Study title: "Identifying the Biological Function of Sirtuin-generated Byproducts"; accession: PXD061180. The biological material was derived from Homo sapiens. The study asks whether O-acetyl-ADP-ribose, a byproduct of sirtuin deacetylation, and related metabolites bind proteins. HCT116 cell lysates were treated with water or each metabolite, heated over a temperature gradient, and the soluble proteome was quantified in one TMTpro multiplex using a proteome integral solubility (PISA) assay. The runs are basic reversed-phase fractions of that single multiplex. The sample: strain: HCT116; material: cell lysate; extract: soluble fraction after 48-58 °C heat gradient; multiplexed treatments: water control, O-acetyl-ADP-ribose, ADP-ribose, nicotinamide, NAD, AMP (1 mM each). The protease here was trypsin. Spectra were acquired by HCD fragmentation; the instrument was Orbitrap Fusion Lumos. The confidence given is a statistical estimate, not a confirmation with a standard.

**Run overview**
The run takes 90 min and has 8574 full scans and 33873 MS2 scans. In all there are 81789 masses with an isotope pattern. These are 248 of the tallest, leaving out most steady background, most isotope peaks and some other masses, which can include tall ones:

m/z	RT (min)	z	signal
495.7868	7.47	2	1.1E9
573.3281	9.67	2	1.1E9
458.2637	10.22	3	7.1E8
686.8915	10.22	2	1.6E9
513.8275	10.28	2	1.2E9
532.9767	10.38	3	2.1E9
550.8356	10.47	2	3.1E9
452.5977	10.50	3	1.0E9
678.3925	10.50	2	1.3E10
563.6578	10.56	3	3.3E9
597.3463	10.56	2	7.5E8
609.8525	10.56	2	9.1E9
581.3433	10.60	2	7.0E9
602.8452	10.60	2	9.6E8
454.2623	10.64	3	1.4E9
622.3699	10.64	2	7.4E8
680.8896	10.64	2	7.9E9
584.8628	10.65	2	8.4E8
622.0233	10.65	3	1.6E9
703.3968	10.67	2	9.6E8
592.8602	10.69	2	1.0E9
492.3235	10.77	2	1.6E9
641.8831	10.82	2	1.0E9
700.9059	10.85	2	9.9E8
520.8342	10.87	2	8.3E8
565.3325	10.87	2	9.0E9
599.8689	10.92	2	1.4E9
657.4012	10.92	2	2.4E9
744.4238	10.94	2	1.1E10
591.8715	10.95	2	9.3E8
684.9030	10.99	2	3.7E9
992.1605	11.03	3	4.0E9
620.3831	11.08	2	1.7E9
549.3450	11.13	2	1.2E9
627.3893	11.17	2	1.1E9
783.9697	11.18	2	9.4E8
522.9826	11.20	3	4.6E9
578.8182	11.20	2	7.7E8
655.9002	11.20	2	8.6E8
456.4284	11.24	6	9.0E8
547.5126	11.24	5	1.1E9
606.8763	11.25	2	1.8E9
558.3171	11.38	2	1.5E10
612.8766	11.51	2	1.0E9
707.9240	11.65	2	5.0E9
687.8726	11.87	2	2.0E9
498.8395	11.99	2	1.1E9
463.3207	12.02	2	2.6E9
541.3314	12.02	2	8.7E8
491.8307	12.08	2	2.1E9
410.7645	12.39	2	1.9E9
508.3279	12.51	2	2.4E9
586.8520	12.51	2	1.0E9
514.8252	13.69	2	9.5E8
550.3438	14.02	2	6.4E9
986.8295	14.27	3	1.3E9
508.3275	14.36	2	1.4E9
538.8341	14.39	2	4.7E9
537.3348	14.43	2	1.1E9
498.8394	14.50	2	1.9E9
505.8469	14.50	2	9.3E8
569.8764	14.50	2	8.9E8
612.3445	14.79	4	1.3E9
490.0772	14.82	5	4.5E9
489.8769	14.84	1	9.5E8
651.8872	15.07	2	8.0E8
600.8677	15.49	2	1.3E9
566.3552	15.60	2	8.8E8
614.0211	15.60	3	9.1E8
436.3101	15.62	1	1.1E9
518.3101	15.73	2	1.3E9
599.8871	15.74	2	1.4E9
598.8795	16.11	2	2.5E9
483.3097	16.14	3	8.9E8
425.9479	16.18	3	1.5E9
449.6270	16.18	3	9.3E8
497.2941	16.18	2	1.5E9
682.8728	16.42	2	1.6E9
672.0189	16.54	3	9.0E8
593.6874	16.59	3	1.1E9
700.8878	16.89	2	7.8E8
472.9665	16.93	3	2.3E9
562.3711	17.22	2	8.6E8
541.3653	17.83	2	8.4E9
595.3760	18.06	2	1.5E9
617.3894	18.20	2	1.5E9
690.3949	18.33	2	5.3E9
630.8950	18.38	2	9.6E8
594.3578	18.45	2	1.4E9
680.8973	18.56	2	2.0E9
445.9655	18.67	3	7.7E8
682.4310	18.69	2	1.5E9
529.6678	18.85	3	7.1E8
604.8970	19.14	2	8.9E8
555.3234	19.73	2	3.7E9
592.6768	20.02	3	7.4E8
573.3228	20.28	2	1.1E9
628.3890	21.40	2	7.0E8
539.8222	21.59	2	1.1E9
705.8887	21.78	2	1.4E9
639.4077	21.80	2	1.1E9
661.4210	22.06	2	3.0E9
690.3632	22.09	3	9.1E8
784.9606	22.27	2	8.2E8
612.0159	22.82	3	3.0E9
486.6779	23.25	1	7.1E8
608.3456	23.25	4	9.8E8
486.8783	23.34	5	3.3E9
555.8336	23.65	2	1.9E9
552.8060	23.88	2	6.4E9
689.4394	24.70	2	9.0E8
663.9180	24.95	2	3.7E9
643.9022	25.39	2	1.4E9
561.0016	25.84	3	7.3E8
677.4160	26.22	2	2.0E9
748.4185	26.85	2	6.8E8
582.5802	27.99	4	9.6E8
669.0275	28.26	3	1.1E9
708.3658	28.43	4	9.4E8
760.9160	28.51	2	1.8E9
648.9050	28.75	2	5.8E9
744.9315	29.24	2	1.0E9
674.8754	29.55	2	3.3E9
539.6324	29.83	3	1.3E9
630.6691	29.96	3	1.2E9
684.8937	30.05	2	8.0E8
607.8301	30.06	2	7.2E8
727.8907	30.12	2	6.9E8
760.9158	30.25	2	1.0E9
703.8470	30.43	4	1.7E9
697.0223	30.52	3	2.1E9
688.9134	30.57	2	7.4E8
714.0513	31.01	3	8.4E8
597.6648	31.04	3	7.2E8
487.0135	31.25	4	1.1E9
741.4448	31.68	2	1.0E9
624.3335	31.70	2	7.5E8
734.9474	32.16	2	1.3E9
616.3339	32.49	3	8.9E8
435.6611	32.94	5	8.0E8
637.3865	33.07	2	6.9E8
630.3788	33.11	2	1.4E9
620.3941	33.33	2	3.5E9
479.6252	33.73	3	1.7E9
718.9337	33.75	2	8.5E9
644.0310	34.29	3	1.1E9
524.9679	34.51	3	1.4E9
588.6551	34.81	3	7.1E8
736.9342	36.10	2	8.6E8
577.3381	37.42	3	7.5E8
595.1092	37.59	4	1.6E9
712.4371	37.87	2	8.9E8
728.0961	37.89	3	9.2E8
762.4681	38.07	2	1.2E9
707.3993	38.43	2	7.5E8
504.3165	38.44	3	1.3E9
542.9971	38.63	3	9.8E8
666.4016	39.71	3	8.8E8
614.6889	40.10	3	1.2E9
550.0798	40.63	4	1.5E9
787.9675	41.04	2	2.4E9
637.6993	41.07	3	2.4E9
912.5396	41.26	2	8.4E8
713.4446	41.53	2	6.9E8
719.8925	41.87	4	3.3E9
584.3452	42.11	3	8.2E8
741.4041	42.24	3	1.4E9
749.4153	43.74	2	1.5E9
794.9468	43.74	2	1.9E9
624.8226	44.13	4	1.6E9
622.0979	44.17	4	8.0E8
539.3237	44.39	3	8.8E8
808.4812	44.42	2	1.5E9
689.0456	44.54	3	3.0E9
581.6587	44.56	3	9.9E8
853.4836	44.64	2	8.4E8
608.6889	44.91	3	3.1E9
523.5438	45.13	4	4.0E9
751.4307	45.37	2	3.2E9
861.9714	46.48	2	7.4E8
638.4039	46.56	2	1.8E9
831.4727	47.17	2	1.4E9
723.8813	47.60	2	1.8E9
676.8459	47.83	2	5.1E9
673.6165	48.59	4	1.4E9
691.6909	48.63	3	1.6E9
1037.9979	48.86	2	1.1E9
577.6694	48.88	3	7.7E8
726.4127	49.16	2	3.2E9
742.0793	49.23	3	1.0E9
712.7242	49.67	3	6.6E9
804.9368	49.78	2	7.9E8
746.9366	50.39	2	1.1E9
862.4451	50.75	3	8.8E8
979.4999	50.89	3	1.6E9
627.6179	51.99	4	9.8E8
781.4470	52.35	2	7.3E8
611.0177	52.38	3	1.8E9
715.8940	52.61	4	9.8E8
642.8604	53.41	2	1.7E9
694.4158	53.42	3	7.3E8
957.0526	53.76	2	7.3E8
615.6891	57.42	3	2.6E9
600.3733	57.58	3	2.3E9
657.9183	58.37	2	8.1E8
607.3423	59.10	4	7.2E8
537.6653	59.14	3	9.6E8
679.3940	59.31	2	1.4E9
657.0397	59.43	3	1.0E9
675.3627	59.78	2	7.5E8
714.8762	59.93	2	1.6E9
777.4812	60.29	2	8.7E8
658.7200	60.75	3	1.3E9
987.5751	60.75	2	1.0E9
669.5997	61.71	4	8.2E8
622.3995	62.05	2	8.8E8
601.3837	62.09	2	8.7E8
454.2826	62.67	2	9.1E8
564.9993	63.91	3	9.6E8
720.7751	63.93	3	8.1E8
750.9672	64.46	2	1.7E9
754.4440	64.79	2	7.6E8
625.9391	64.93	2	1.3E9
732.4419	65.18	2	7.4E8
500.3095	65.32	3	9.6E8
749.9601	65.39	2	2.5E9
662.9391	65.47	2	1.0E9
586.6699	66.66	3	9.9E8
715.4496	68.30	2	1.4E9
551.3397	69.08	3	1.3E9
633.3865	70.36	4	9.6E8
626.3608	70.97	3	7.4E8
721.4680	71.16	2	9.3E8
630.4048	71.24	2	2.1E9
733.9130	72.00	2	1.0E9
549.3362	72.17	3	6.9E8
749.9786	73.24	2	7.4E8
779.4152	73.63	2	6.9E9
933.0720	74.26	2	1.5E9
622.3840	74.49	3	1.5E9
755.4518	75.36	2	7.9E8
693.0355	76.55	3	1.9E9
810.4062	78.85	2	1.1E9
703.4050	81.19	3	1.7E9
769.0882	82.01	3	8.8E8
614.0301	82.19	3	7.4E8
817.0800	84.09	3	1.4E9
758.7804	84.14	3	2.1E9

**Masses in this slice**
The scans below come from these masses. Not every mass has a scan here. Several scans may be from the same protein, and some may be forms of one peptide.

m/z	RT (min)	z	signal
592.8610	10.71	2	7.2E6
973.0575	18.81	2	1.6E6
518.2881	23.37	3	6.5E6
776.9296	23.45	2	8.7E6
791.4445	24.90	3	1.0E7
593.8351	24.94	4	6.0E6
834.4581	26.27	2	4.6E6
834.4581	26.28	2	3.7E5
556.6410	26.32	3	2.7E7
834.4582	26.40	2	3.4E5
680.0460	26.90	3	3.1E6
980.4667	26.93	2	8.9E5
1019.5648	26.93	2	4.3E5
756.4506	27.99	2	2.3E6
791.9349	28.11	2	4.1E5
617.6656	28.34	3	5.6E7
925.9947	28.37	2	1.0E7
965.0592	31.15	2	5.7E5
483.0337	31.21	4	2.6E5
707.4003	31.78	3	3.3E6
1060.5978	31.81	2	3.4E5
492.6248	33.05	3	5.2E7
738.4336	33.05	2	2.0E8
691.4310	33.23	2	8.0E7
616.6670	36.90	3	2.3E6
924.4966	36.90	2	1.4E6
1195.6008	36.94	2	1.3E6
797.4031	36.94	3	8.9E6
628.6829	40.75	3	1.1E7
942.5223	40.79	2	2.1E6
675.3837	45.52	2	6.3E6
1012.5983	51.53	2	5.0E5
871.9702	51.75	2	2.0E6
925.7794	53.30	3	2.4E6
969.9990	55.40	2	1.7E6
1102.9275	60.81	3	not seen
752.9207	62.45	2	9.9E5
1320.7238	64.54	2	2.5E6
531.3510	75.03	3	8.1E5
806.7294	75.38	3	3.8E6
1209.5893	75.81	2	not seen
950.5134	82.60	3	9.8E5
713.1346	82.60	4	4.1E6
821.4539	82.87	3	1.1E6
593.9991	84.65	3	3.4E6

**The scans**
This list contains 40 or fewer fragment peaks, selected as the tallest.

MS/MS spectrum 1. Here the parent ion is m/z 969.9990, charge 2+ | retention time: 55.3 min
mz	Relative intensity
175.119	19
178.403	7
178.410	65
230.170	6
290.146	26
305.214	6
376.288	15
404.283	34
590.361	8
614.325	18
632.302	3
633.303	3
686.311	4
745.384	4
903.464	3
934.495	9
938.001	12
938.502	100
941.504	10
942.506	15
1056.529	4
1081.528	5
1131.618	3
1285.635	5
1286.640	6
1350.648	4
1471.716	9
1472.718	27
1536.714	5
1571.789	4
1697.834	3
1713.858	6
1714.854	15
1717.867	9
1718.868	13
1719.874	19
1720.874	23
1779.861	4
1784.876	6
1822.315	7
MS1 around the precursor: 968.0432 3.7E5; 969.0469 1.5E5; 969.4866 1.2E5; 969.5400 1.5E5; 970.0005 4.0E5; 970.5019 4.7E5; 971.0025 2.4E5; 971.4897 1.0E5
Peak labels: 175.119: y1; 290.146: y2; 305.214: intact tag; 376.288: a1; 404.283: b1; 590.361: b2; 632.302: y5; 745.384: y6; 934.495: b5; 938.001: prec-64^2; 941.504: y8-64; 1056.529: y9-64; 1081.528: b6; 1285.635: y11-64; 1286.640: y11-64 M+1; 1471.716: y12-64
Candidate: [+304.2071]-VWTQDM[+15.9949]ILQVDDR (prob. 99%)
Source protein: Epidermal growth factor receptor kinase substrate 8 (EPS8, Q12929)

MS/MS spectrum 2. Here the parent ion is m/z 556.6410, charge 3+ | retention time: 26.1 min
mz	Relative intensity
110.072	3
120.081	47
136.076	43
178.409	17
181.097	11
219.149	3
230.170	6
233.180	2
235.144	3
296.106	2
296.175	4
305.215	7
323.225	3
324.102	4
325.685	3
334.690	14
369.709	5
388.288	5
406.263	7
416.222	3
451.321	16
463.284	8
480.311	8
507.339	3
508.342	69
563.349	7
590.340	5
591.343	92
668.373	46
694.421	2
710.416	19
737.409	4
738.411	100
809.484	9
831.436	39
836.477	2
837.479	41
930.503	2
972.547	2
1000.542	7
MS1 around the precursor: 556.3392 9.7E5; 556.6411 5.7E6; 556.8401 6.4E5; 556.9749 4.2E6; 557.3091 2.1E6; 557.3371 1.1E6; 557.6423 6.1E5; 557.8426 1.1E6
Peak labels: 120.081: immonium F; 136.076: immonium Y; 296.106: YC[+57.0215]-28 internal; 305.215: intact tag; 324.102: YC[+57.0215] internal; 334.690: y3^2; 406.263: b1; 416.222: y4^2; 451.321: y1; 463.284: b2; 508.342: y2; 563.349: a3; 591.343: b3; 668.373: y3; 710.416: a4; 738.411: b4; 809.484: a5; 831.436: y4; 837.479: b5; 930.503: y5; 972.547: a6; 1000.542: b6
Candidate: [+304.2071]-TGQFVYC[+57.0215]GK[+304.2071] (prob. 99%)
Source protein: Large ribosomal subunit protein uL2 (RPL8, P62917)

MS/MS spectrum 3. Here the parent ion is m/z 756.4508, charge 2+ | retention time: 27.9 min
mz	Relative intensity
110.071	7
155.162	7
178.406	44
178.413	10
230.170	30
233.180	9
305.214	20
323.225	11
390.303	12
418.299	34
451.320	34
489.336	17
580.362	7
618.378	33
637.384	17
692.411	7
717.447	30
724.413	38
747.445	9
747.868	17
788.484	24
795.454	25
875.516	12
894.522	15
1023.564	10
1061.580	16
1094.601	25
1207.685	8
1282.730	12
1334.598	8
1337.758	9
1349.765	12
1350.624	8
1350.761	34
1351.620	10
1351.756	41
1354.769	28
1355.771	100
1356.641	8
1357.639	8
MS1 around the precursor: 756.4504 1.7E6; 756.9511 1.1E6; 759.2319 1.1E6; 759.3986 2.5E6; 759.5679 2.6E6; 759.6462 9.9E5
Peak labels: 305.214: intact tag; 390.303: a1; 418.299: b1; 451.320: y1; 489.336: b2; 580.362: y2; 618.378: b3; 637.384: y3; 717.447: b4; 724.413: y4; 747.445: prec-18^2; 788.484: b5; 795.454: y5; 875.516: b6; 894.522: y6; 1023.564: y7; 1061.580: b8; 1094.601: y8
Candidate: [+304.2071]-LAEVASGEK[+304.2071] (prob. 99%)
Source protein: 14-3-3 protein eta (YWHAH, Q04917)

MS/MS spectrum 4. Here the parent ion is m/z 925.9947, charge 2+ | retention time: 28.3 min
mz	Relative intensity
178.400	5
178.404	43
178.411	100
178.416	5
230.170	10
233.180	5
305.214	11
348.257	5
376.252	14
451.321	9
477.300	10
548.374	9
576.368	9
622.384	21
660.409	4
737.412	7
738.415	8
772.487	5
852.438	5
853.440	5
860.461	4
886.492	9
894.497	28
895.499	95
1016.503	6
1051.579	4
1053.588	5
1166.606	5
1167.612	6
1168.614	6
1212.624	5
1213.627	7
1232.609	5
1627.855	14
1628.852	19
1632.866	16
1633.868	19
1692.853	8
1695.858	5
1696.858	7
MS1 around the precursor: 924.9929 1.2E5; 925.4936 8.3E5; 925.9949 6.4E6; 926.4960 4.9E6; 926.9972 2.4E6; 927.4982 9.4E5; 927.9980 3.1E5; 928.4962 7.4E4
Peak labels: 305.214: intact tag; 348.257: a1; 376.252: b1; 451.321: y1; 477.300: b2; 548.374: a3; 576.368: b3; 622.384: y3; 737.412: y4; 772.487: b5-64; 852.438: y5
Candidate: [+304.2071]-ATVM[+15.9949]LYDDGNK[+304.2071] (prob. 99%)
Source protein: Vasodilator-stimulated phosphoprotein (VASP, P50552)

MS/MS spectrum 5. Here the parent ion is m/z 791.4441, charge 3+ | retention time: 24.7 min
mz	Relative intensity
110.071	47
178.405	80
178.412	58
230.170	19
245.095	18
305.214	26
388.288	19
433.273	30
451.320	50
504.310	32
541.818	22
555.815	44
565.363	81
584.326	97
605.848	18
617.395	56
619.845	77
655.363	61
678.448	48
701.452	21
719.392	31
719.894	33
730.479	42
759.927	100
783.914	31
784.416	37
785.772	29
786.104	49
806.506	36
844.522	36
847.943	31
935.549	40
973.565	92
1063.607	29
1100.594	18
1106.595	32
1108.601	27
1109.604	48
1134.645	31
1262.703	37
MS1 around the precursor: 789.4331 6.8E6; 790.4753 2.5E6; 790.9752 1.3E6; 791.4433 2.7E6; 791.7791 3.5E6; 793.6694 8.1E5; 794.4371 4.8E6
Peak labels: 110.071: immonium H; 305.214: intact tag; 433.273: b1; 451.320: y1; 504.310: b2; 555.815: b7^2; 565.363: y2; 584.326: b8^2; 617.395: b3; 619.845: b9^2; 655.363: b10^2; 678.448: y3; 719.392: b11^2; 719.894: b11^2 M+1; 730.479: b4; 783.914: b12^2; 784.416: b12^2 M+1; 785.772: prec-17^3; 786.104: prec-17^3 M+1; 806.506: y4; 844.522: b5; 847.943: b13^2; 935.549: y5; 973.565: b6; 1063.607: y6; 1134.645: y7; 1262.703: y9
Candidate: [+304.2071]-QALLNEHGAAQEQLNK[+304.2071] (prob. 99%)
Source protein: Hyaluronan mediated motility receptor (HMMR, O75330)

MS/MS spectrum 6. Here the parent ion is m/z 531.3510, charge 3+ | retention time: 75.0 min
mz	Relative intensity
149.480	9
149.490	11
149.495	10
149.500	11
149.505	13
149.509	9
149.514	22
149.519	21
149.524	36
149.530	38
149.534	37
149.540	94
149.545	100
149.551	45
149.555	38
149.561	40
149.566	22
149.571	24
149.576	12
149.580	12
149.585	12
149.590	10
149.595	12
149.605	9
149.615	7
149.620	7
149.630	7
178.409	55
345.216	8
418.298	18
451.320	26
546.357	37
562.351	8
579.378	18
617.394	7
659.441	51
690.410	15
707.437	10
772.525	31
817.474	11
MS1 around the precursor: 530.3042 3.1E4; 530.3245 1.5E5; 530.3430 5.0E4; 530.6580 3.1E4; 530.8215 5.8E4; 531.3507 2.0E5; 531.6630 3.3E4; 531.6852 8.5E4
Peak labels: 418.298: b1; 451.320: y1; 546.357: b2; 562.351: y2-17; 579.378: y2; 659.441: b3; 690.410: y3-17; 707.437: y3; 772.525: b4
Candidate: [+304.2071]-LQLLLQQK[+304.2071] (prob. 99%)
Source protein: Midnolin (MIDN, Q504T8)

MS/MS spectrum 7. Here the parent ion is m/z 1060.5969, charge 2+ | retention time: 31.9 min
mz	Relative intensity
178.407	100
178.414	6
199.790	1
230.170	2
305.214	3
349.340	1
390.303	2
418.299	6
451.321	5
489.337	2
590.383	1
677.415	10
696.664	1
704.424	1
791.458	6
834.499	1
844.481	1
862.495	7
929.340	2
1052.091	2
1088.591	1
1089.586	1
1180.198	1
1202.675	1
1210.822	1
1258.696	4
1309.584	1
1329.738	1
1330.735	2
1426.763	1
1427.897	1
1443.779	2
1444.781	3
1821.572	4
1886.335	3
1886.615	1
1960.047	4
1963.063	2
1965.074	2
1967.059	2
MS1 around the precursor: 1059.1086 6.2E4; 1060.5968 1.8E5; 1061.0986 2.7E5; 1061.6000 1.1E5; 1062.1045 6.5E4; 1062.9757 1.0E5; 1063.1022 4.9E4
Peak labels: 305.214: intact tag; 390.303: a1; 418.299: b1; 451.321: y1; 489.337: b2; 590.383: b3; 677.415: y3; 704.424: b4; 791.458: y4; 834.499: a6; 844.481: b6-18; 862.495: b6; 1052.091: prec-17^2; 1088.591: b8; 1089.586: b8 M+1; 1258.696: y8; 1329.738: b10; 1330.735: b10 M+1; 1426.763: b11-17; 1443.779: b11
Candidate: [+304.2071]-IATNGTPELQNPEK[+304.2071] (prob. 99%)
Source protein: Serine/threonine-protein kinase PAK 2 (PAK2, Q13177) (or a close relative)

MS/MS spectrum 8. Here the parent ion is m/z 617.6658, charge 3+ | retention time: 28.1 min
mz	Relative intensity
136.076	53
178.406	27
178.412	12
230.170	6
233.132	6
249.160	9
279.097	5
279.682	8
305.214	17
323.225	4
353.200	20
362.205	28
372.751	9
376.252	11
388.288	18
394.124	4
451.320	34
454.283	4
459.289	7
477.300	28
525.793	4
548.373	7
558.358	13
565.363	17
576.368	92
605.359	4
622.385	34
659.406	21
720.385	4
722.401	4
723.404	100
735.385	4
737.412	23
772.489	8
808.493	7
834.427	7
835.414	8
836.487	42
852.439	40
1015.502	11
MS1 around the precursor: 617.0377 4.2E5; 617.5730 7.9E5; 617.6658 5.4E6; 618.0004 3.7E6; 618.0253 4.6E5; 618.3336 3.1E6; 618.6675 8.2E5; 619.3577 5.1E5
Same neutral mass as scan 4, in a different charge state and at about the same time. Shared peaks include that scan's b1, b2, b3, y1, y3, y4 and y5.
Peak labels: 136.076: immonium Y; 279.097: YD internal; 305.214: intact tag; 376.252: b1; 394.124: YDD internal; 451.320: y1; 459.289: b2-18; 477.300: b2; 548.373: a3; 558.358: b3-18; 565.363: y2; 576.368: b3; 605.359: y3-17; 622.385: y3; 659.406: b4-64; 720.385: y4-17; 723.404: b4; 737.412: y4; 772.489: b5-64; 808.493: a5; 834.427: y5-18; 835.414: y5-17; 836.487: b5; 852.439: y5; 1015.502: y6
Candidate: [+304.2071]-ATVM[+15.9949]LYDDGNK[+304.2071] (prob. 99%)
Source protein: Vasodilator-stimulated phosphoprotein (VASP, P50552)

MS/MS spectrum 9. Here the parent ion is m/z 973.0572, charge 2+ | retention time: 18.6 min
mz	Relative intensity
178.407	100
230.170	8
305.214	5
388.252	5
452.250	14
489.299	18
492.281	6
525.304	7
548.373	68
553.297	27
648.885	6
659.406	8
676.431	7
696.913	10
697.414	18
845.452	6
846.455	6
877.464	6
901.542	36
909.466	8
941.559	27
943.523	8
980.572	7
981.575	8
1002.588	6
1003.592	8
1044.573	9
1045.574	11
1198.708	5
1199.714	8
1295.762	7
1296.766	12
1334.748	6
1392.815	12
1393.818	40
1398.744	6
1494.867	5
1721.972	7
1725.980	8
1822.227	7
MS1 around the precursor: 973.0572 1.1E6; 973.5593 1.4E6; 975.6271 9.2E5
Peak labels: 305.214: intact tag; 452.250: b1; 489.299: b2-64; 492.281: PPPVT internal; 525.304: a2; 548.373: y2; 553.297: b2; 659.406: y3-17; 676.431: y3; 696.913: y10^2; 901.542: y5; 943.523: b6; 980.572: b7-64; 981.575: b7-64 M+1; 1002.588: y6; 1003.592: y6 M+1; 1044.573: b7; 1045.574: b7 M+1; 1198.708: y8; 1295.762: y9; 1296.766: y9 M+1; 1392.815: y10
Candidate: [+304.2071]-M[+15.9949]TPPPVTPQQPK[+304.2071] (prob. 99%)
Source protein: RNA-binding protein 33 (RBM33, Q96EV2)

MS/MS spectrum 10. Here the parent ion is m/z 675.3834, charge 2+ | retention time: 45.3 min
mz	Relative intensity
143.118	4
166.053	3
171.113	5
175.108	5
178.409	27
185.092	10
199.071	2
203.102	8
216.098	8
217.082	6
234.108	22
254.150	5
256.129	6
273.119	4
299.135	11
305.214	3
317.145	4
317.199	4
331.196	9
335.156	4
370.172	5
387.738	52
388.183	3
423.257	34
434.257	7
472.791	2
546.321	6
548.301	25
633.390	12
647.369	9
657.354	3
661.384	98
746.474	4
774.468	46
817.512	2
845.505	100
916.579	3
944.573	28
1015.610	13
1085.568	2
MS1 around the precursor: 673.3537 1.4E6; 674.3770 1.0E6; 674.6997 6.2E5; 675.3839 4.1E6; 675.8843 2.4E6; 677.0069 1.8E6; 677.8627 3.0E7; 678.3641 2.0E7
Peak labels: 143.118: AV-28 internal; 171.113: AV internal; 175.108: TT-28 internal; 185.092: TT-18 internal; 203.102: TT internal; 216.098: y2-18; 217.082: y2-17; 234.108: y2; 305.214: intact tag; 317.145: y3-18; 335.156: y3; 388.183: y4-18; 434.257: b1; 548.301: b2; 633.390: a3; 661.384: b3; 746.474: a4; 774.468: b4; 817.512: a5; 845.505: b5; 916.579: a6; 944.573: b6; 1015.610: b7
Candidate: [+304.2071]-ENIIAVATTN (prob. 99%)
Source protein: Serine/threonine-protein phosphatase 2A 55 kDa regulatory subunit B alpha isoform (PPP2R2A, P63151)

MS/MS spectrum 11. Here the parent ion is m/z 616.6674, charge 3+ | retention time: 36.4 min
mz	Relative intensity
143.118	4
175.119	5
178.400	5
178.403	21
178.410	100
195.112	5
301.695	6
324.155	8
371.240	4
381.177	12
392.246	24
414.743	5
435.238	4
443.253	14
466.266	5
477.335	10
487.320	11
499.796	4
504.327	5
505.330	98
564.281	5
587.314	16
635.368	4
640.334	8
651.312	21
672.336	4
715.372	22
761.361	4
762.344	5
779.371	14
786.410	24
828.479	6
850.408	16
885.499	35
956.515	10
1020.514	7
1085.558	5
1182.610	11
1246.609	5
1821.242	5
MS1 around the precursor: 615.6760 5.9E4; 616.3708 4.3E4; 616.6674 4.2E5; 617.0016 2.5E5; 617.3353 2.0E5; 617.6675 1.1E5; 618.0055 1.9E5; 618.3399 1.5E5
Peak labels: 175.119: y1; 195.112: PP internal; 324.155: PPE internal; 371.240: y3-64; 381.177: PPEG internal; 392.246: b1; 435.238: y3; 477.335: a2; 487.320: b2-18; 505.330: b2; 564.281: y4; 587.314: y5-64; 640.334: y12-64^2; 651.312: y5; 672.336: y12^2; 715.372: y6-64; 761.361: y6-18; 762.344: y6-17; 779.371: y6; 786.410: y7-64; 828.479: b5; 850.408: y7; 885.499: b6; 956.515: y9-64; 1020.514: y9; 1085.558: y10-64; 1182.610: y11-64; 1246.609: y11
Candidate: [+304.2071]-SIPPEGLAQSELM[+15.9949]R (prob. 99%)
Source protein: Phenylalanine--tRNA ligase alpha subunit (FARSA, Q9Y285)

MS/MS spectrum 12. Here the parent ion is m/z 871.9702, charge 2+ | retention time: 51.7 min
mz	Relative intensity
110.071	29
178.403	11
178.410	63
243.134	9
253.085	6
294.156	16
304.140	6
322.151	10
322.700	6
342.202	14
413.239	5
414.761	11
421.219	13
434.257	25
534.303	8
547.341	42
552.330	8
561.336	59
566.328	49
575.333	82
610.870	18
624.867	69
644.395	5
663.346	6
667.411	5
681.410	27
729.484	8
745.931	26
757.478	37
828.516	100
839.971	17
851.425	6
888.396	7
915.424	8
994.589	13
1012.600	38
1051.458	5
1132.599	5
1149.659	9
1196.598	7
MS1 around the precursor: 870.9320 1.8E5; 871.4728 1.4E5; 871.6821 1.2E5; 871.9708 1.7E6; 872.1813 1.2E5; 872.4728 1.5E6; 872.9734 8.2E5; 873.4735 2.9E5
Peak labels: 110.071: immonium H; 243.134: IE internal; 253.085: y2; 304.140: PSH-18 internal; 322.151: PSH internal; 342.202: VIE internal; 421.219: PSHV internal; 434.257: b1; 534.303: PSHVI internal; 547.341: b2; 566.328: b8-18^2; 575.333: b8^2; 624.867: b9^2; 644.395: b3; 663.346: PSHVIE internal; 681.410: b10^2; 729.484: a4; 745.931: b11^2; 757.478: b4; 828.516: b5; 839.971: prec-64^2; 851.425: y8-64; 915.424: y8; 994.589: b7-18; 1012.600: b7; 1132.599: y11-64; 1149.659: b8; 1196.598: y11
Candidate: [+304.2071]-ELPIAPSHVIEM[+15.9949]S (prob. 99%)
Source protein: RNA-binding protein 33 (RBM33, Q96EV2)

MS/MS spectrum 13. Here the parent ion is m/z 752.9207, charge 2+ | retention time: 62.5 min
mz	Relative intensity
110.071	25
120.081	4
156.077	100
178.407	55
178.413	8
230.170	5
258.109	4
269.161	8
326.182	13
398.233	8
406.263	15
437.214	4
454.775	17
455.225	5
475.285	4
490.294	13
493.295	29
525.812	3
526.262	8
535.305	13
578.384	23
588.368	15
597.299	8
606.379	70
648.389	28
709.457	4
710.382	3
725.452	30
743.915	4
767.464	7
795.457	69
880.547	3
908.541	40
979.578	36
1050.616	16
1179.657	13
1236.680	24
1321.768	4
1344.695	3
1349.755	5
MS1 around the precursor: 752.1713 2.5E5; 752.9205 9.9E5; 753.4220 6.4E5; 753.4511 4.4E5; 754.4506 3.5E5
Peak labels: 110.071: immonium H; 120.081: immonium F; 156.077: y1; 258.109: AEG internal; 269.161: y2; 326.182: y3; 406.263: b1; 437.214: y4-18; 455.225: y4; 526.262: y5; 535.305: b2; 597.299: y6; 648.389: b3; 710.382: y7; 743.915: prec-18^2; 767.464: a4; 795.457: b4; 880.547: a5; 908.541: b5; 979.578: b6; 1050.616: b7; 1179.657: b8; 1236.680: b9; 1321.768: a10; 1349.755: b10
Candidate: [+304.2071]-TELFIAAEGIH (prob. 99%)
Source protein: Large ribosomal subunit protein uL2 (RPL8, P62917)

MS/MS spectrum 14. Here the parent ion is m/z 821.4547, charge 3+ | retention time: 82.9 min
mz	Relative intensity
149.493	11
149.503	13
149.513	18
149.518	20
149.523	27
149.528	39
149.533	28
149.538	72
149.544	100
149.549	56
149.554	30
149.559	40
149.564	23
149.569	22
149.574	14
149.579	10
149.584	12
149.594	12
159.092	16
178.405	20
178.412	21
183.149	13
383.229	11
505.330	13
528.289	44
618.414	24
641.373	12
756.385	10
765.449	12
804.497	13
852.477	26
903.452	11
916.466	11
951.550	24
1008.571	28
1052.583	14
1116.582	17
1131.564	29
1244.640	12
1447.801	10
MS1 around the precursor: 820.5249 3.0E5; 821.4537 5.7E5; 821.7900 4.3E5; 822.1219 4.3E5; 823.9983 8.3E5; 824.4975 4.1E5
Peak labels: 505.330: b2; 528.289: y4; 618.414: b3; 641.373: y5; 765.449: b4; 852.477: b5; 916.466: y7; 951.550: b6; 1008.571: b7; 1052.583: y9-64; 1116.582: y9; 1244.640: y10; 1447.801: y13-64
Candidate: [+304.2071]-SLLM[+15.9949]SVGPIQSLQM[+15.9949]LPQQR (prob. 99%)
Source protein: RNA-binding protein 33 (RBM33, Q96EV2)

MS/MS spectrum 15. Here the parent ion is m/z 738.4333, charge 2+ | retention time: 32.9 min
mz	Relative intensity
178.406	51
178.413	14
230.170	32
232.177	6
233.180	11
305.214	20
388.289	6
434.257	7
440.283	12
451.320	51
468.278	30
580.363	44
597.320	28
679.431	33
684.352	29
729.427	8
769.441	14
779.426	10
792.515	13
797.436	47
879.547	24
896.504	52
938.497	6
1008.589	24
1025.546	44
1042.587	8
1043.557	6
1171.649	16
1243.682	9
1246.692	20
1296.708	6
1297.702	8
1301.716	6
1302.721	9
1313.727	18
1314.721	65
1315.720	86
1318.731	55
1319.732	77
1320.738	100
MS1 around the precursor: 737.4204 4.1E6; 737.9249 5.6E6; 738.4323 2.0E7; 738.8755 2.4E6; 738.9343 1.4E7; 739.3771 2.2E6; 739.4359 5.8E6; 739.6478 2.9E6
Peak labels: 305.214: intact tag; 451.320: y1; 468.278: b1; 580.363: y2; 597.320: b2; 679.431: y3; 684.352: b3; 729.427: prec-18^2; 769.441: a4; 779.426: b4-18; 792.515: y4; 797.436: b4; 879.547: y5; 896.504: b5; 1008.589: y6; 1025.546: b6
Candidate: [+304.2071]-YESLVEK[+304.2071] (prob. 99%)
Source protein: Deoxycytidine kinase (DCK, P27707)

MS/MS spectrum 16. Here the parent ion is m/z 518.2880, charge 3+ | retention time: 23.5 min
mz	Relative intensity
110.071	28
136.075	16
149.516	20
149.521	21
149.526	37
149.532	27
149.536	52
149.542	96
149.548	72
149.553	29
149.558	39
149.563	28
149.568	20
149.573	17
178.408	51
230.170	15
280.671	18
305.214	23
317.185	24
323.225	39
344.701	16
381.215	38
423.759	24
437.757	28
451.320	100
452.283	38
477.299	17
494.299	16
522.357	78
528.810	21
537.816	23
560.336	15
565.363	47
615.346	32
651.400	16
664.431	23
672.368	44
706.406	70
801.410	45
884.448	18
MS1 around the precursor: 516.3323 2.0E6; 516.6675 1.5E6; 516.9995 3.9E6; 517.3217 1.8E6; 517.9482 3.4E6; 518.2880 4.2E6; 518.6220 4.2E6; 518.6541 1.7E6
Peak labels: 136.075: immonium Y; 305.214: intact tag; 451.320: y1; 452.283: b1; 522.357: y2; 615.346: b2; 651.400: y3; 672.368: b3; 801.410: b4; 884.448: b5-18
Candidate: [+304.2071]-FYGETEAK[+304.2071] (prob. 99%)
Source protein: ATPase family gene 2 protein homolog A (AFG2A, Q8NB90)

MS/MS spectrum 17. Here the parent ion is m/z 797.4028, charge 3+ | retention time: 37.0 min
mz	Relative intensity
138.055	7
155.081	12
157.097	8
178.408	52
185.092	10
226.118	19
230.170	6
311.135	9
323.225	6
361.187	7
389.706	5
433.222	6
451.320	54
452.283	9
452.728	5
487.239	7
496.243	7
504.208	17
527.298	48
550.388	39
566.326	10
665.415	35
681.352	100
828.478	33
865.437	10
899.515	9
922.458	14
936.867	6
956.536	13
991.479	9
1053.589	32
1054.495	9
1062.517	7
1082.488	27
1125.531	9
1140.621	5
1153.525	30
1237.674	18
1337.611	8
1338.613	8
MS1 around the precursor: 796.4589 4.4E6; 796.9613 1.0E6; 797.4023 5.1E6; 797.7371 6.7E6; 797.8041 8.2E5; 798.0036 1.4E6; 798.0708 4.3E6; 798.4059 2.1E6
Peak labels: 155.081: PG internal; 157.097: PS-28 internal; 185.092: PS internal; 226.118: PGA internal; 451.320: y1; 452.283: b1; 504.208: PGAYD internal; 527.298: y7^2; 550.388: y2; 566.326: b2; 665.415: y3; 681.352: b3; 828.478: y4; 865.437: b5; 899.515: y5; 922.458: b6; 956.536: y6; 1053.589: y7; 1054.495: a7; 1082.488: b7; 1125.531: a8; 1140.621: y8; 1153.525: b8; 1237.674: y9; 1337.611: b10; 1338.613: b10 M+1
Candidate: [+304.2071]-FNDPSGC[+57.0215]APSPGAYDVK[+304.2071] (prob. 99%)
Source protein: Hyaluronan mediated motility receptor (HMMR, O75330)

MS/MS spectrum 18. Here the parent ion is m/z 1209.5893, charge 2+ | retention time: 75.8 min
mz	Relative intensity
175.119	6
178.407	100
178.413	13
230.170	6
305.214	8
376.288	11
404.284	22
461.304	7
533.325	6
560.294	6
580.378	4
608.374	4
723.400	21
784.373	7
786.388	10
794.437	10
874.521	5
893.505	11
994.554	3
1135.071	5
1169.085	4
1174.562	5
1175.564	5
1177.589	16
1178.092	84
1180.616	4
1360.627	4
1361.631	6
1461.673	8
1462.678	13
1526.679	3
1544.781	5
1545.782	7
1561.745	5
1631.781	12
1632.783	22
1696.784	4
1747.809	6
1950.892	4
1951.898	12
Peak labels: 175.119: y1; 305.214: intact tag; 376.288: a1; 404.284: b1; 461.304: b2; 560.294: y4; 580.378: a3; 608.374: b3; 723.400: b4; 786.388: y6; 794.437: b5; 893.505: b6; 994.554: b7; 1174.562: y10-64; 1175.564: y10-64 M+1; 1177.589: prec-64^2; 1180.616: b9; 1360.627: y12-64; 1361.631: y12-64 M+1; 1461.673: y13-64; 1462.678: y13-64 M+1; 1631.781: y15-64; 1632.783: b13; 1950.892: y18-64
Candidate: [+304.2071]-VGFDAVTGEFTGM[+15.9949]PEQWAR (prob. 99%)
Source protein: Serine/threonine-protein kinase PAK 2 (PAK2, Q13177) (or a close relative)

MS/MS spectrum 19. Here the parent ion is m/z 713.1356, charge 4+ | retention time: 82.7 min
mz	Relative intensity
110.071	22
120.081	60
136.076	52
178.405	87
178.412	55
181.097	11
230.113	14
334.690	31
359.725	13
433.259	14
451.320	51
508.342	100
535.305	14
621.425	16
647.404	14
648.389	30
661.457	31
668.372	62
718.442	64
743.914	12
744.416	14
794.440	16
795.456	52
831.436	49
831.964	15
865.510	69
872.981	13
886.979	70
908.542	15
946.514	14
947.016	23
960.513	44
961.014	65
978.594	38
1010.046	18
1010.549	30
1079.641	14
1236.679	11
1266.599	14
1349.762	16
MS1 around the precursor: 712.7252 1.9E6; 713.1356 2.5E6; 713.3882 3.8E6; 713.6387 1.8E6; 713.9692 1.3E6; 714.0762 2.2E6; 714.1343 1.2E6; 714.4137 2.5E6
Compared with scan 2, this peptide measures about 1181.61 Da heavier. Shared peaks include scan 2's y1, y2, y3, y3^2 and y4.
Peak labels: 110.071: immonium H; 120.081: immonium F; 136.076: immonium Y; 334.690: y3^2; 451.320: y1; 508.342: y2; 535.305: b2; 648.389: b3; 668.372: y3; 743.914: b11^2; 744.416: b11^2 M+1; 794.440: b12^2; 795.456: b4; 831.436: y4; 886.979: b14^2; 908.542: b5; 960.513: b15^2; 961.014: b15^2 M+1; 1010.046: b16^2; 1010.549: b16^2 M+1; 1236.679: b9; 1349.762: b10
Candidate: [+304.2071]-TELFIAAEGIHTGQFVYC[+57.0215]GK[+304.2071] (prob. 99%)
Source protein: Large ribosomal subunit protein uL2 (RPL8, P62917)

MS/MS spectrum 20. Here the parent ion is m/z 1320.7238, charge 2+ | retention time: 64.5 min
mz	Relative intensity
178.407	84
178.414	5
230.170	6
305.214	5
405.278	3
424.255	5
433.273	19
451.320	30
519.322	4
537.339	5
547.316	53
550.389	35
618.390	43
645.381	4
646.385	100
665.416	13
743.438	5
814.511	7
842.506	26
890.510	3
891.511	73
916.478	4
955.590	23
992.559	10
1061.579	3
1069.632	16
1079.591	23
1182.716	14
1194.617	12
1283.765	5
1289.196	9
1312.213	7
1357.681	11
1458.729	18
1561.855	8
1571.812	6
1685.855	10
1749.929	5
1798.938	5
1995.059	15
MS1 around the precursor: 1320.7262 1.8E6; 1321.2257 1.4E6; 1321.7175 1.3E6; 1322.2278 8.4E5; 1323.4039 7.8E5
Peak labels: 305.214: intact tag; 405.278: a1; 424.255: PVIN internal; 433.273: b1; 451.320: y1; 519.322: a2; 537.339: PVINI internal; 547.316: b2; 550.389: y2; 618.390: a3; 646.385: b3; 665.416: y3; 743.438: b4; 814.511: a5; 842.506: b5; 891.511: y5; 955.590: b6; 992.559: y6; 1061.579: y7-18; 1069.632: b7; 1079.591: y7; 1182.716: b8; 1194.617: y8; 1283.765: b9; 1312.213: prec-17^2; 1357.681: y9; 1458.729: y10; 1561.855: b11; 1571.812: y11; 1685.855: y12; 1749.929: b13; 1798.938: y13; 1995.059: y15
Candidate: [+304.2071]-QNVPVINITYDSTPEDVK[+304.2071] (prob. 99%)
Source protein: Epidermal growth factor receptor kinase substrate 8 (EPS8, Q12929)

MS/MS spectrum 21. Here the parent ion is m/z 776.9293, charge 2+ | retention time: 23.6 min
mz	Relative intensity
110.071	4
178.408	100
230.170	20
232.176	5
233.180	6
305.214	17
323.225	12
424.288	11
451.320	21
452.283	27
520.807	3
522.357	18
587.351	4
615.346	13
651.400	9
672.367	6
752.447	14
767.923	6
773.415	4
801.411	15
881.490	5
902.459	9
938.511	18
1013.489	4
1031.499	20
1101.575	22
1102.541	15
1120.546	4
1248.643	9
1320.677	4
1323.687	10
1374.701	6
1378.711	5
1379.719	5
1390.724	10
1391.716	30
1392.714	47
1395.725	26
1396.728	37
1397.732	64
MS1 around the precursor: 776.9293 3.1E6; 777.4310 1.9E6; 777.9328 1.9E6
Same neutral mass as scan 16, at another charge and at about the same time. The peaks in common include that scan's b1, b2, b3, b4, y1, y2 and y3.
Peak labels: 305.214: intact tag; 424.288: a1; 451.320: y1; 452.283: b1; 522.357: y2; 587.351: a2; 615.346: b2; 651.400: y3; 672.367: b3; 752.447: y4; 767.923: prec-18^2; 773.415: a4; 801.411: b4; 881.490: y5; 902.459: b5; 938.511: y6; 1013.489: b6-18; 1031.499: b6; 1101.575: y7; 1102.541: b7
Candidate: [+304.2071]-FYGETEAK[+304.2071] (prob. 99%)
Source protein: ATPase family gene 2 protein homolog A (AFG2A, Q8NB90)

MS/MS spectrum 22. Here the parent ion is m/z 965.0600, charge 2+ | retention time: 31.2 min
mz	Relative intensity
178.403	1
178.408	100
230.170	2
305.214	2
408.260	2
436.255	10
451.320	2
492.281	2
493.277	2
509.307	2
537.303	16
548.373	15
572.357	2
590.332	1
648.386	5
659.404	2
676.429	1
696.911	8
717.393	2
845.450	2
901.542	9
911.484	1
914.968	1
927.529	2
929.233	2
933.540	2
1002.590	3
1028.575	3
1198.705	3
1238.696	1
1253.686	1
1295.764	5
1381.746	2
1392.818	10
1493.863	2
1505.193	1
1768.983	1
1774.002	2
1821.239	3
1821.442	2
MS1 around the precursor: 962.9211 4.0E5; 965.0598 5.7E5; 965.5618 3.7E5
Compared with scan 9, this peptide measures about 15.99 Da lighter. Shared peaks include that scan's y2, y3, y5, y6, y8, y9, y10 and y10^2. Moved by the same mass: that scan's b1 to 436.255, b2 to 537.303, b6 to 927.529, b7 to 1028.575.
Peak labels: 305.214: intact tag; 408.260: a1; 436.255: b1; 451.320: y1; 492.281: PPPVT internal; 509.307: a2; 537.303: b2; 548.373: y2; 648.386: y9^2; 659.404: y3-17; 676.429: y3; 696.911: y10^2; 901.542: y5; 927.529: b6; 1002.590: y6; 1028.575: b7; 1198.705: y8; 1253.686: b9; 1295.764: y9; 1381.746: b10; 1392.818: y10; 1493.863: y11
Candidate: [+304.2071]-MTPPPVTPQQPK[+304.2071] (prob. 99%)
Source protein: RNA-binding protein 33 (RBM33, Q96EV2)

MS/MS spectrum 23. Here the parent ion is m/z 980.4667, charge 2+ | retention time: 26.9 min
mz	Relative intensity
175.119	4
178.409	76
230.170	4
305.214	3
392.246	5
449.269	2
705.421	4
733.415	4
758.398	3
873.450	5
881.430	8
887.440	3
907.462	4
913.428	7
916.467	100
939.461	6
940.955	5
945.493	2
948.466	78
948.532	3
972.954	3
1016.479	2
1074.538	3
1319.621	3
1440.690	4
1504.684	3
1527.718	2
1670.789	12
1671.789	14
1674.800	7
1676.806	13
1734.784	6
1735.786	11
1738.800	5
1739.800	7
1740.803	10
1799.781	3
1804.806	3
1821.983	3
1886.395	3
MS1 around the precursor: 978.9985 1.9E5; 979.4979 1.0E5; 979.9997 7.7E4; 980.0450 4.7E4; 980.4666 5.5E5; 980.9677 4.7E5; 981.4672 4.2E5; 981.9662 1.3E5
Peak labels: 175.119: y1; 305.214: intact tag; 392.246: b1; 449.269: b2; 705.421: a6; 733.415: b6; 758.398: y7-64; 887.440: y8-64; 945.493: b8-64; 948.466: prec-64^2; 1016.479: y9-64; 1074.538: b9-64; 1504.684: y15-64
Candidate: [+304.2071]-SGGGGLM[+15.9949]EEM[+15.9949]NAMLAR (prob. 40%); alternatively [+304.2071]-SGGGGLM[+15.9949]EEMNAM[+15.9949]LAR (prob. 35%); alternatively [+304.2071]-SGGGGLMEEM[+15.9949]NAM[+15.9949]LAR (prob. 20%)
Source protein: Vasodilator-stimulated phosphoprotein (VASP, P50552)

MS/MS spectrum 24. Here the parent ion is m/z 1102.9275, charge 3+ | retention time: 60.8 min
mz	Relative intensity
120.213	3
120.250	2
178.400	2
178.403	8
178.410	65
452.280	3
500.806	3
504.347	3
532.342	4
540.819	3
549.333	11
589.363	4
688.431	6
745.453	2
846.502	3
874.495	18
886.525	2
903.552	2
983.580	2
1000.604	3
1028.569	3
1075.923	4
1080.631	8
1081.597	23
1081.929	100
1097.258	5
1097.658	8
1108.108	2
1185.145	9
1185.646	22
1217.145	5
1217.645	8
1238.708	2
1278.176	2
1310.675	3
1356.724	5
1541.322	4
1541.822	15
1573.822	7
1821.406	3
Peak labels: 452.280: y8^2; 500.806: y9^2; 504.347: a3; 532.342: b3; 540.819: y10-17^2; 549.333: y10^2; 589.363: b4; 688.431: b5; 745.453: b6; 846.502: a7; 874.495: b7; 886.525: y8-17; 903.552: y8; 983.580: y9-17; 1000.604: y9; 1028.569: b9; 1080.631: y10-17; 1081.597: prec-64^3; 1097.258: prec-17^3; 1097.658: y10; 1185.145: y26-64^2; 1185.646: y26-64^2 M+1; 1217.145: y26^2; 1217.645: y26^2 M+1; 1238.708: b11
Candidate: [+304.2071]-GGLGVGEPGPLGGGGSGGPQM[+15.9949]GLPPPPPALRPR (prob. 90%)
Source protein: PDZ domain-containing protein GIPC1 (GIPC1, O14908)

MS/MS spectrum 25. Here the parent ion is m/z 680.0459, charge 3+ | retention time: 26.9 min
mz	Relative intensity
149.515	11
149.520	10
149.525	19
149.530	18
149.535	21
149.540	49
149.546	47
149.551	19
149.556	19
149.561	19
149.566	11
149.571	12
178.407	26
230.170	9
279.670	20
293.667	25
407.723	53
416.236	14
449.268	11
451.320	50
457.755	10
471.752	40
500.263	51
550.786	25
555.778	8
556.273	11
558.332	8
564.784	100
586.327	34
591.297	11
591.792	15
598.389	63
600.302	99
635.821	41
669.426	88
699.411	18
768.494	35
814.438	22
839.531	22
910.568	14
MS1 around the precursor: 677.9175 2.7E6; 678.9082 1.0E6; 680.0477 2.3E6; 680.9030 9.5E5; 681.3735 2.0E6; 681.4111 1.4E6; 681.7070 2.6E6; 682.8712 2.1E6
Peak labels: 293.667: b3^2; 407.723: b5^2; 449.268: b2; 451.320: y1; 471.752: b6^2; 500.263: b7^2; 555.778: b8-18^2; 556.273: b8-17^2; 558.332: a3; 564.784: b8^2; 586.327: b3; 591.297: b9-18^2; 591.792: b9-17^2; 598.389: y2; 600.302: b9^2; 635.821: b10^2; 669.426: y3; 699.411: b4; 768.494: y4; 814.438: b5; 839.531: y5; 910.568: y6
Candidate: [+304.2071]-GSHLDQGEAAVAFK[+304.2071] (prob. 99%)
Source protein: Epidermal growth factor receptor kinase substrate 8 (EPS8, Q12929)

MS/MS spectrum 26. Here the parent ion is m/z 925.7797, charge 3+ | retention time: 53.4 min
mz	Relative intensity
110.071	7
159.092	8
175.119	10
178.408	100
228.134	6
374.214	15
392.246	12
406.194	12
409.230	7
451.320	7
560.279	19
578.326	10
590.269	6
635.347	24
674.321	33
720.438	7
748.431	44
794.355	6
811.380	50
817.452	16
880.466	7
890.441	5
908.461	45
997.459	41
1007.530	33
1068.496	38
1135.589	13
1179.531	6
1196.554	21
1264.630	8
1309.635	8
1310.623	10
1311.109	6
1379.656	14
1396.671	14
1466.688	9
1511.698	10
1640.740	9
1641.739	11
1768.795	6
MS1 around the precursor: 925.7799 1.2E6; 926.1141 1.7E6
Peak labels: 110.071: immonium H; 159.092: immonium W; 175.119: y1; 228.134: VQ internal; 374.214: y3; 392.246: b1; 406.194: y7^2; 560.279: y5; 578.326: b2; 590.269: y10-17^2; 635.347: b3; 674.321: y6; 720.438: a4; 748.431: b4; 794.355: y7-17; 811.380: y7; 880.466: a5; 908.461: b5; 997.459: y8; 1007.530: b6; 1068.496: y9; 1135.589: b7; 1179.531: y10-17; 1196.554: y10; 1264.630: b8; 1309.635: y11; 1379.656: b9; 1396.671: y12; 1466.688: b10; 1511.698: y13; 1640.740: y14; 1641.739: y14 M+1; 1768.795: y15
Candidate: [+304.2071]-SWGLC[+57.0215]VQEDSLQAWHNGEAQR (prob. 99%)
Source protein: E3 ubiquitin-protein ligase TRIM65 (TRIM65, Q6PJ69)

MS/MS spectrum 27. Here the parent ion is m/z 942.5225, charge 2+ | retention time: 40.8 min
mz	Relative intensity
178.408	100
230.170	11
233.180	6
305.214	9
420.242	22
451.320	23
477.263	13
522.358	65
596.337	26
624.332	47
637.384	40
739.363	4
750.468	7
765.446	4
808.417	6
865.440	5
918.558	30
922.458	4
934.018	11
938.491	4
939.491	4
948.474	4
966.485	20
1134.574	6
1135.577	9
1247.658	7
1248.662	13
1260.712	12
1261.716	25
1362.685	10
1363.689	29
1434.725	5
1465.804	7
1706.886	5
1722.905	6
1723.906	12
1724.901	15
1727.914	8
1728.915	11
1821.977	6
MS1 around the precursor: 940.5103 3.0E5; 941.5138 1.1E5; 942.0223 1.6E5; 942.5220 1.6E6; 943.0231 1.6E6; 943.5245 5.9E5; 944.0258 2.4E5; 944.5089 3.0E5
Peak labels: 305.214: intact tag; 420.242: b1; 451.320: y1; 477.263: b2; 522.358: y2; 596.337: a3; 624.332: b3; 637.384: y3; 750.468: y4; 808.417: b5; 865.440: b6; 918.558: y6; 938.491: a7; 939.491: a7 M+1; 948.474: b7-18; 966.485: b7; 1134.574: b9; 1247.658: b10; 1260.712: y10; 1362.685: b11
Candidate: [+304.2071]-DGFPSGTPALN[+0.9840]AK[+304.2071] (prob. 99%)
Source protein: Serine/threonine-protein kinase PAK 2 (PAK2, Q13177)

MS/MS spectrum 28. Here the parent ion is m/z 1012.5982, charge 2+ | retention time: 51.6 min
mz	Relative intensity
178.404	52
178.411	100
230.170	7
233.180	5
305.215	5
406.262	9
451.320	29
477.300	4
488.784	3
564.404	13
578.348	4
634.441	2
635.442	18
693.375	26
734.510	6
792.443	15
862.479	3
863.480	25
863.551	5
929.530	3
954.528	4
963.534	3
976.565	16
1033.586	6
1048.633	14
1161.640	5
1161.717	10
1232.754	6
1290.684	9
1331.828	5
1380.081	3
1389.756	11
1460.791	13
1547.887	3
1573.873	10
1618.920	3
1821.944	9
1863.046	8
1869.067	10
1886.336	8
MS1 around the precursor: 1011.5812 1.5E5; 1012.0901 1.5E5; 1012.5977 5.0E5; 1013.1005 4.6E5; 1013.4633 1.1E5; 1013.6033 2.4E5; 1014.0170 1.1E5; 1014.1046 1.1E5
Peak labels: 305.215: intact tag; 406.262: b1; 451.320: y1; 477.300: b2; 564.404: y2; 578.348: b3; 635.442: y3; 693.375: b4; 734.510: y4; 792.443: b5; 863.480: b6; 863.551: y5; 976.565: b7; 1033.586: b8; 1048.633: y7; 1161.640: b9; 1161.717: y8; 1232.754: y9; 1290.684: b10; 1331.828: y10; 1389.756: b11; 1460.791: b12; 1547.887: y12; 1573.873: b13
Candidate: [+304.2071]-TATDVALGQEVAIK[+304.2071] (prob. 99%)
Source protein: Serine/threonine-protein kinase PAK 2 (PAK2, Q13177)

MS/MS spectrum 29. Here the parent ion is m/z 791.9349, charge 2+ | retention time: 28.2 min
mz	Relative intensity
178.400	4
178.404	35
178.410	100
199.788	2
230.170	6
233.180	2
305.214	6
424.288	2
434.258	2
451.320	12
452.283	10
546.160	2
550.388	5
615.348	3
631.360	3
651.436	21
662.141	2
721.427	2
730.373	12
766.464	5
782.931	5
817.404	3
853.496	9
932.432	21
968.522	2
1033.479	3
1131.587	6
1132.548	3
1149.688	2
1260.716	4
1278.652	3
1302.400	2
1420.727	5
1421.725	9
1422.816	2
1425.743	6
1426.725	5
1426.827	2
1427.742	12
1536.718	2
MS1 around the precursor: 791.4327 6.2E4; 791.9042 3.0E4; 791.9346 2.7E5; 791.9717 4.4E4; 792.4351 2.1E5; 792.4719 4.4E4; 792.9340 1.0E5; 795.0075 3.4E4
Peak labels: 305.214: intact tag; 424.288: a1; 451.320: y1; 452.283: b1; 550.388: y2; 615.348: b2; 651.436: y3; 730.373: b3; 766.464: y4; 782.931: prec-18^2; 817.404: b4; 853.496: y5; 932.432: b5; 968.522: y6; 1033.479: b6; 1131.587: y7; 1132.548: b7
Candidate: [+304.2071]-FYDSN[+0.9840]TVK[+304.2071] (prob. 99%)
Source protein: Serine/threonine-protein kinase PAK 2 (PAK2, Q13177)

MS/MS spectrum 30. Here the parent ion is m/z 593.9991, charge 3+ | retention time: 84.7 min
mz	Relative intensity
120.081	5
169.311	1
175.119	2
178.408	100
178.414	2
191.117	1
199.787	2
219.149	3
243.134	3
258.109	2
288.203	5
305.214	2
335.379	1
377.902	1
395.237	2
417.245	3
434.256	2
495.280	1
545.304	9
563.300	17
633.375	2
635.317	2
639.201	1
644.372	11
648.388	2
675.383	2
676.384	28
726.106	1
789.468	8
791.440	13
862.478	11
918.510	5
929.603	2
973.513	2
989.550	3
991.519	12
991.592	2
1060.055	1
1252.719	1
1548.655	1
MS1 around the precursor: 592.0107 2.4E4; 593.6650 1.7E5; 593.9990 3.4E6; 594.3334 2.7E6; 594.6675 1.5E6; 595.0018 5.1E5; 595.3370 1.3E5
Peak labels: 120.081: immonium F; 175.119: y1; 243.134: EI internal; 258.109: QE internal; 288.203: y2; 305.214: intact tag; 417.245: y3; 434.256: b1; 545.304: y4; 563.300: b2; 644.372: y5; 648.388: a3; 676.384: b3; 789.468: b4; 791.440: y6; 862.478: y7; 918.510: b5; 973.513: y8-18; 989.550: b6; 991.519: y8
Candidate: [+304.2071]-EEIIEAFVQELR (prob. 99%)
Source protein: Vasodilator-stimulated phosphoprotein (VASP, P50552)

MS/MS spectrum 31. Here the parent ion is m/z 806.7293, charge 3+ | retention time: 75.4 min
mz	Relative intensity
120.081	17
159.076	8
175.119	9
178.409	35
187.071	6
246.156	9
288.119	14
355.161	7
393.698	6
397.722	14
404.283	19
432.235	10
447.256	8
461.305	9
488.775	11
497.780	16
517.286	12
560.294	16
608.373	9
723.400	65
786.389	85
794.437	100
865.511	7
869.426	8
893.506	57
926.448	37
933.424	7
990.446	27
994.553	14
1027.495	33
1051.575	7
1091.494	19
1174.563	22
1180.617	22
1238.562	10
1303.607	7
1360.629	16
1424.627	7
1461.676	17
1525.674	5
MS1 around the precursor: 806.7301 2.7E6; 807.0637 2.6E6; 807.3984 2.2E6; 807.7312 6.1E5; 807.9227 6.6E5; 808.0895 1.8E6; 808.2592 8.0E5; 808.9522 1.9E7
Same neutral mass as scan 18, in a different charge state and at about the same time. The peaks in common include scan 18's b4, b5, b6, b7, b9, y1, y4 and y6.
Peak labels: 120.081: immonium F; 159.076: TG internal; 175.119: y1; 187.071: DA internal; 246.156: y2; 288.119: TGE internal; 355.161: PEQ internal; 393.698: y6^2; 404.283: b1; 432.235: y3; 461.305: b2; 560.294: y4; 608.373: b3; 723.400: b4; 786.389: y6; 794.437: b5; 865.511: a6; 869.426: y7-64; 893.506: b6; 926.448: y8-64; 933.424: y7; 990.446: y8; 994.553: b7; 1027.495: y9-64; 1051.575: b8; 1091.494: y9; 1174.563: y10-64; 1180.617: b9; 1238.562: y10; 1303.607: y11-64; 1360.629: y12-64; 1424.627: y12; 1461.676: y13-64; 1525.674: y13
Candidate: [+304.2071]-VGFDAVTGEFTGM[+15.9949]PEQWAR (prob. 99%)
Source protein: Serine/threonine-protein kinase PAK 2 (PAK2, Q13177) (or a close relative)

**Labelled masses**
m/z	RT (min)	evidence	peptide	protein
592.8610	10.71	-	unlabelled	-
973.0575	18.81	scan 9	[+304.2071]-M[+15.9949]TPPPVTPQQPK[+304.2071]	RBM33
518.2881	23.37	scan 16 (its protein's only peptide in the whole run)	[+304.2071]-FYGETEAK[+304.2071]	AFG2A (rests on one peptide)
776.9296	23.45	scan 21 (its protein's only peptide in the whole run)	[+304.2071]-FYGETEAK[+304.2071]	AFG2A (rests on one peptide)
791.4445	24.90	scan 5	[+304.2071]-QALLNEHGAAQEQLNK[+304.2071]	HMMR
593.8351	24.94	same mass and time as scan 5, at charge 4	[+304.2071]-QALLNEHGAAQEQLNK[+304.2071]	HMMR
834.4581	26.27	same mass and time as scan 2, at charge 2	[+304.2071]-TGQFVYC[+57.0215]GK[+304.2071]	RPL8
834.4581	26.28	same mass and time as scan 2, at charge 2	[+304.2071]-TGQFVYC[+57.0215]GK[+304.2071]	RPL8
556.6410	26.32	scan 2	[+304.2071]-TGQFVYC[+57.0215]GK[+304.2071]	RPL8
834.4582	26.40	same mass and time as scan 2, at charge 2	[+304.2071]-TGQFVYC[+57.0215]GK[+304.2071]	RPL8
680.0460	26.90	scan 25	[+304.2071]-GSHLDQGEAAVAFK[+304.2071]	EPS8
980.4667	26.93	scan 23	[+304.2071]-SGGGGLM[+15.9949]EEM[+15.9949]NAMLAR (site uncertain)	VASP
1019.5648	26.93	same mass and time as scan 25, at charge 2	[+304.2071]-GSHLDQGEAAVAFK[+304.2071]	EPS8
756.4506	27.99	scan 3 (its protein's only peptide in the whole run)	[+304.2071]-LAEVASGEK[+304.2071]	YWHAH (rests on one peptide)
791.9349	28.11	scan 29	[+304.2071]-FYDSN[+0.9840]TVK[+304.2071]	PAK2
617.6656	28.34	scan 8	[+304.2071]-ATVM[+15.9949]LYDDGNK[+304.2071]	VASP
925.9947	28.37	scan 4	[+304.2071]-ATVM[+15.9949]LYDDGNK[+304.2071]	VASP
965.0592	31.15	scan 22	[+304.2071]-MTPPPVTPQQPK[+304.2071]	RBM33
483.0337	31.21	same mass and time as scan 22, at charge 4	[+304.2071]-MTPPPVTPQQPK[+304.2071]	RBM33
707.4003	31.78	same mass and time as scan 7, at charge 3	[+304.2071]-IATNGTPELQNPEK[+304.2071]	PAK2 (or a close relative)
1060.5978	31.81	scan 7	[+304.2071]-IATNGTPELQNPEK[+304.2071]	PAK2 (or a close relative)
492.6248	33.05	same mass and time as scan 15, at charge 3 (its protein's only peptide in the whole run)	[+304.2071]-YESLVEK[+304.2071]	DCK (rests on one peptide)
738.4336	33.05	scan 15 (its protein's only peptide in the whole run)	[+304.2071]-YESLVEK[+304.2071]	DCK (rests on one peptide)
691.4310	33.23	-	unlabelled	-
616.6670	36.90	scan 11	[+304.2071]-SIPPEGLAQSELM[+15.9949]R	FARSA
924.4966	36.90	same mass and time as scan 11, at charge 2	[+304.2071]-SIPPEGLAQSELM[+15.9949]R	FARSA
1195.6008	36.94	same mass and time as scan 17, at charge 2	[+304.2071]-FNDPSGC[+57.0215]APSPGAYDVK[+304.2071]	HMMR
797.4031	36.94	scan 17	[+304.2071]-FNDPSGC[+57.0215]APSPGAYDVK[+304.2071]	HMMR
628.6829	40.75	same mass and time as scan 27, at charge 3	[+304.2071]-DGFPSGTPALN[+0.9840]AK[+304.2071]	PAK2
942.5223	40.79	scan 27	[+304.2071]-DGFPSGTPALN[+0.9840]AK[+304.2071]	PAK2
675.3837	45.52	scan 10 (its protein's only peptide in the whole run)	[+304.2071]-ENIIAVATTN	PPP2R2A (rests on one peptide)
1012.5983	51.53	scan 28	[+304.2071]-TATDVALGQEVAIK[+304.2071]	PAK2
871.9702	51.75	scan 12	[+304.2071]-ELPIAPSHVIEM[+15.9949]S	RBM33
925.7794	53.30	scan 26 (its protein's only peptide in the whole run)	[+304.2071]-SWGLC[+57.0215]VQEDSLQAWHNGEAQR	TRIM65 (rests on one peptide)
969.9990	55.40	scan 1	[+304.2071]-VWTQDM[+15.9949]ILQVDDR	EPS8
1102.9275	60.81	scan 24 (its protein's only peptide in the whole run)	[+304.2071]-GGLGVGEPGPLGGGGSGGPQM[+15.9949]GLPPPPPALRPR	GIPC1 (rests on one peptide)
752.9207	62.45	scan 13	[+304.2071]-TELFIAAEGIH	RPL8
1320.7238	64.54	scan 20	[+304.2071]-QNVPVINITYDSTPEDVK[+304.2071]	EPS8
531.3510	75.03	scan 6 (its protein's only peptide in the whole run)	[+304.2071]-LQLLLQQK[+304.2071]	MIDN (rests on one peptide)
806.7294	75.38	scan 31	[+304.2071]-VGFDAVTGEFTGM[+15.9949]PEQWAR	PAK2 (or a close relative)
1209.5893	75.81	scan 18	[+304.2071]-VGFDAVTGEFTGM[+15.9949]PEQWAR	PAK2 (or a close relative)
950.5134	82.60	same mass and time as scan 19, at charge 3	[+304.2071]-TELFIAAEGIHTGQFVYC[+57.0215]GK[+304.2071]	RPL8
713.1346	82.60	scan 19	[+304.2071]-TELFIAAEGIHTGQFVYC[+57.0215]GK[+304.2071]	RPL8
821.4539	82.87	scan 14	[+304.2071]-SLLM[+15.9949]SVGPIQSLQM[+15.9949]LPQQR	RBM33
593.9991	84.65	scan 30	[+304.2071]-EEIIEAFVQELR	VASP

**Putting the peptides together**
- Scans 1, 20 and 25: 3 peptides of Epidermal growth factor receptor kinase substrate 8 (EPS8, Q12929). These scans cover residues 100-112, 501-514 and 714-731 of its 822 residues.
- Scans 2, 13 and 19: 3 peptides of Large ribosomal subunit protein uL2 (RPL8, P62917). These scans cover residues 73-92 of its 257 residues.
- Scans 4, 8, 23 and 30: 3 peptides of Vasodilator-stimulated phosphoprotein (VASP, P50552). These scans cover residues 11-21, 258-273 and 364-375 of its 380 residues.
- Scans 5 and 17: 2 peptides of Hyaluronan mediated motility receptor (HMMR, O75330). These scans cover residues 11-27 and 605-620 of its 724 residues.
- Scans 7, 18, 27, 28, 29 and 31: 5 peptides of Serine/threonine-protein kinase PAK 2 (PAK2, Q13177). These scans cover residues 86-104, 129-136, 148-160, 265-278 and 455-468 of its 524 residues. 2 of the peptides could also come from a close relative.
- Scans 9, 12, 14 and 22: 3 peptides of RNA-binding protein 33 (RBM33, Q96EV2). These scans cover residues 372-383, 710-722 and 1116-1134 of its 1170 residues.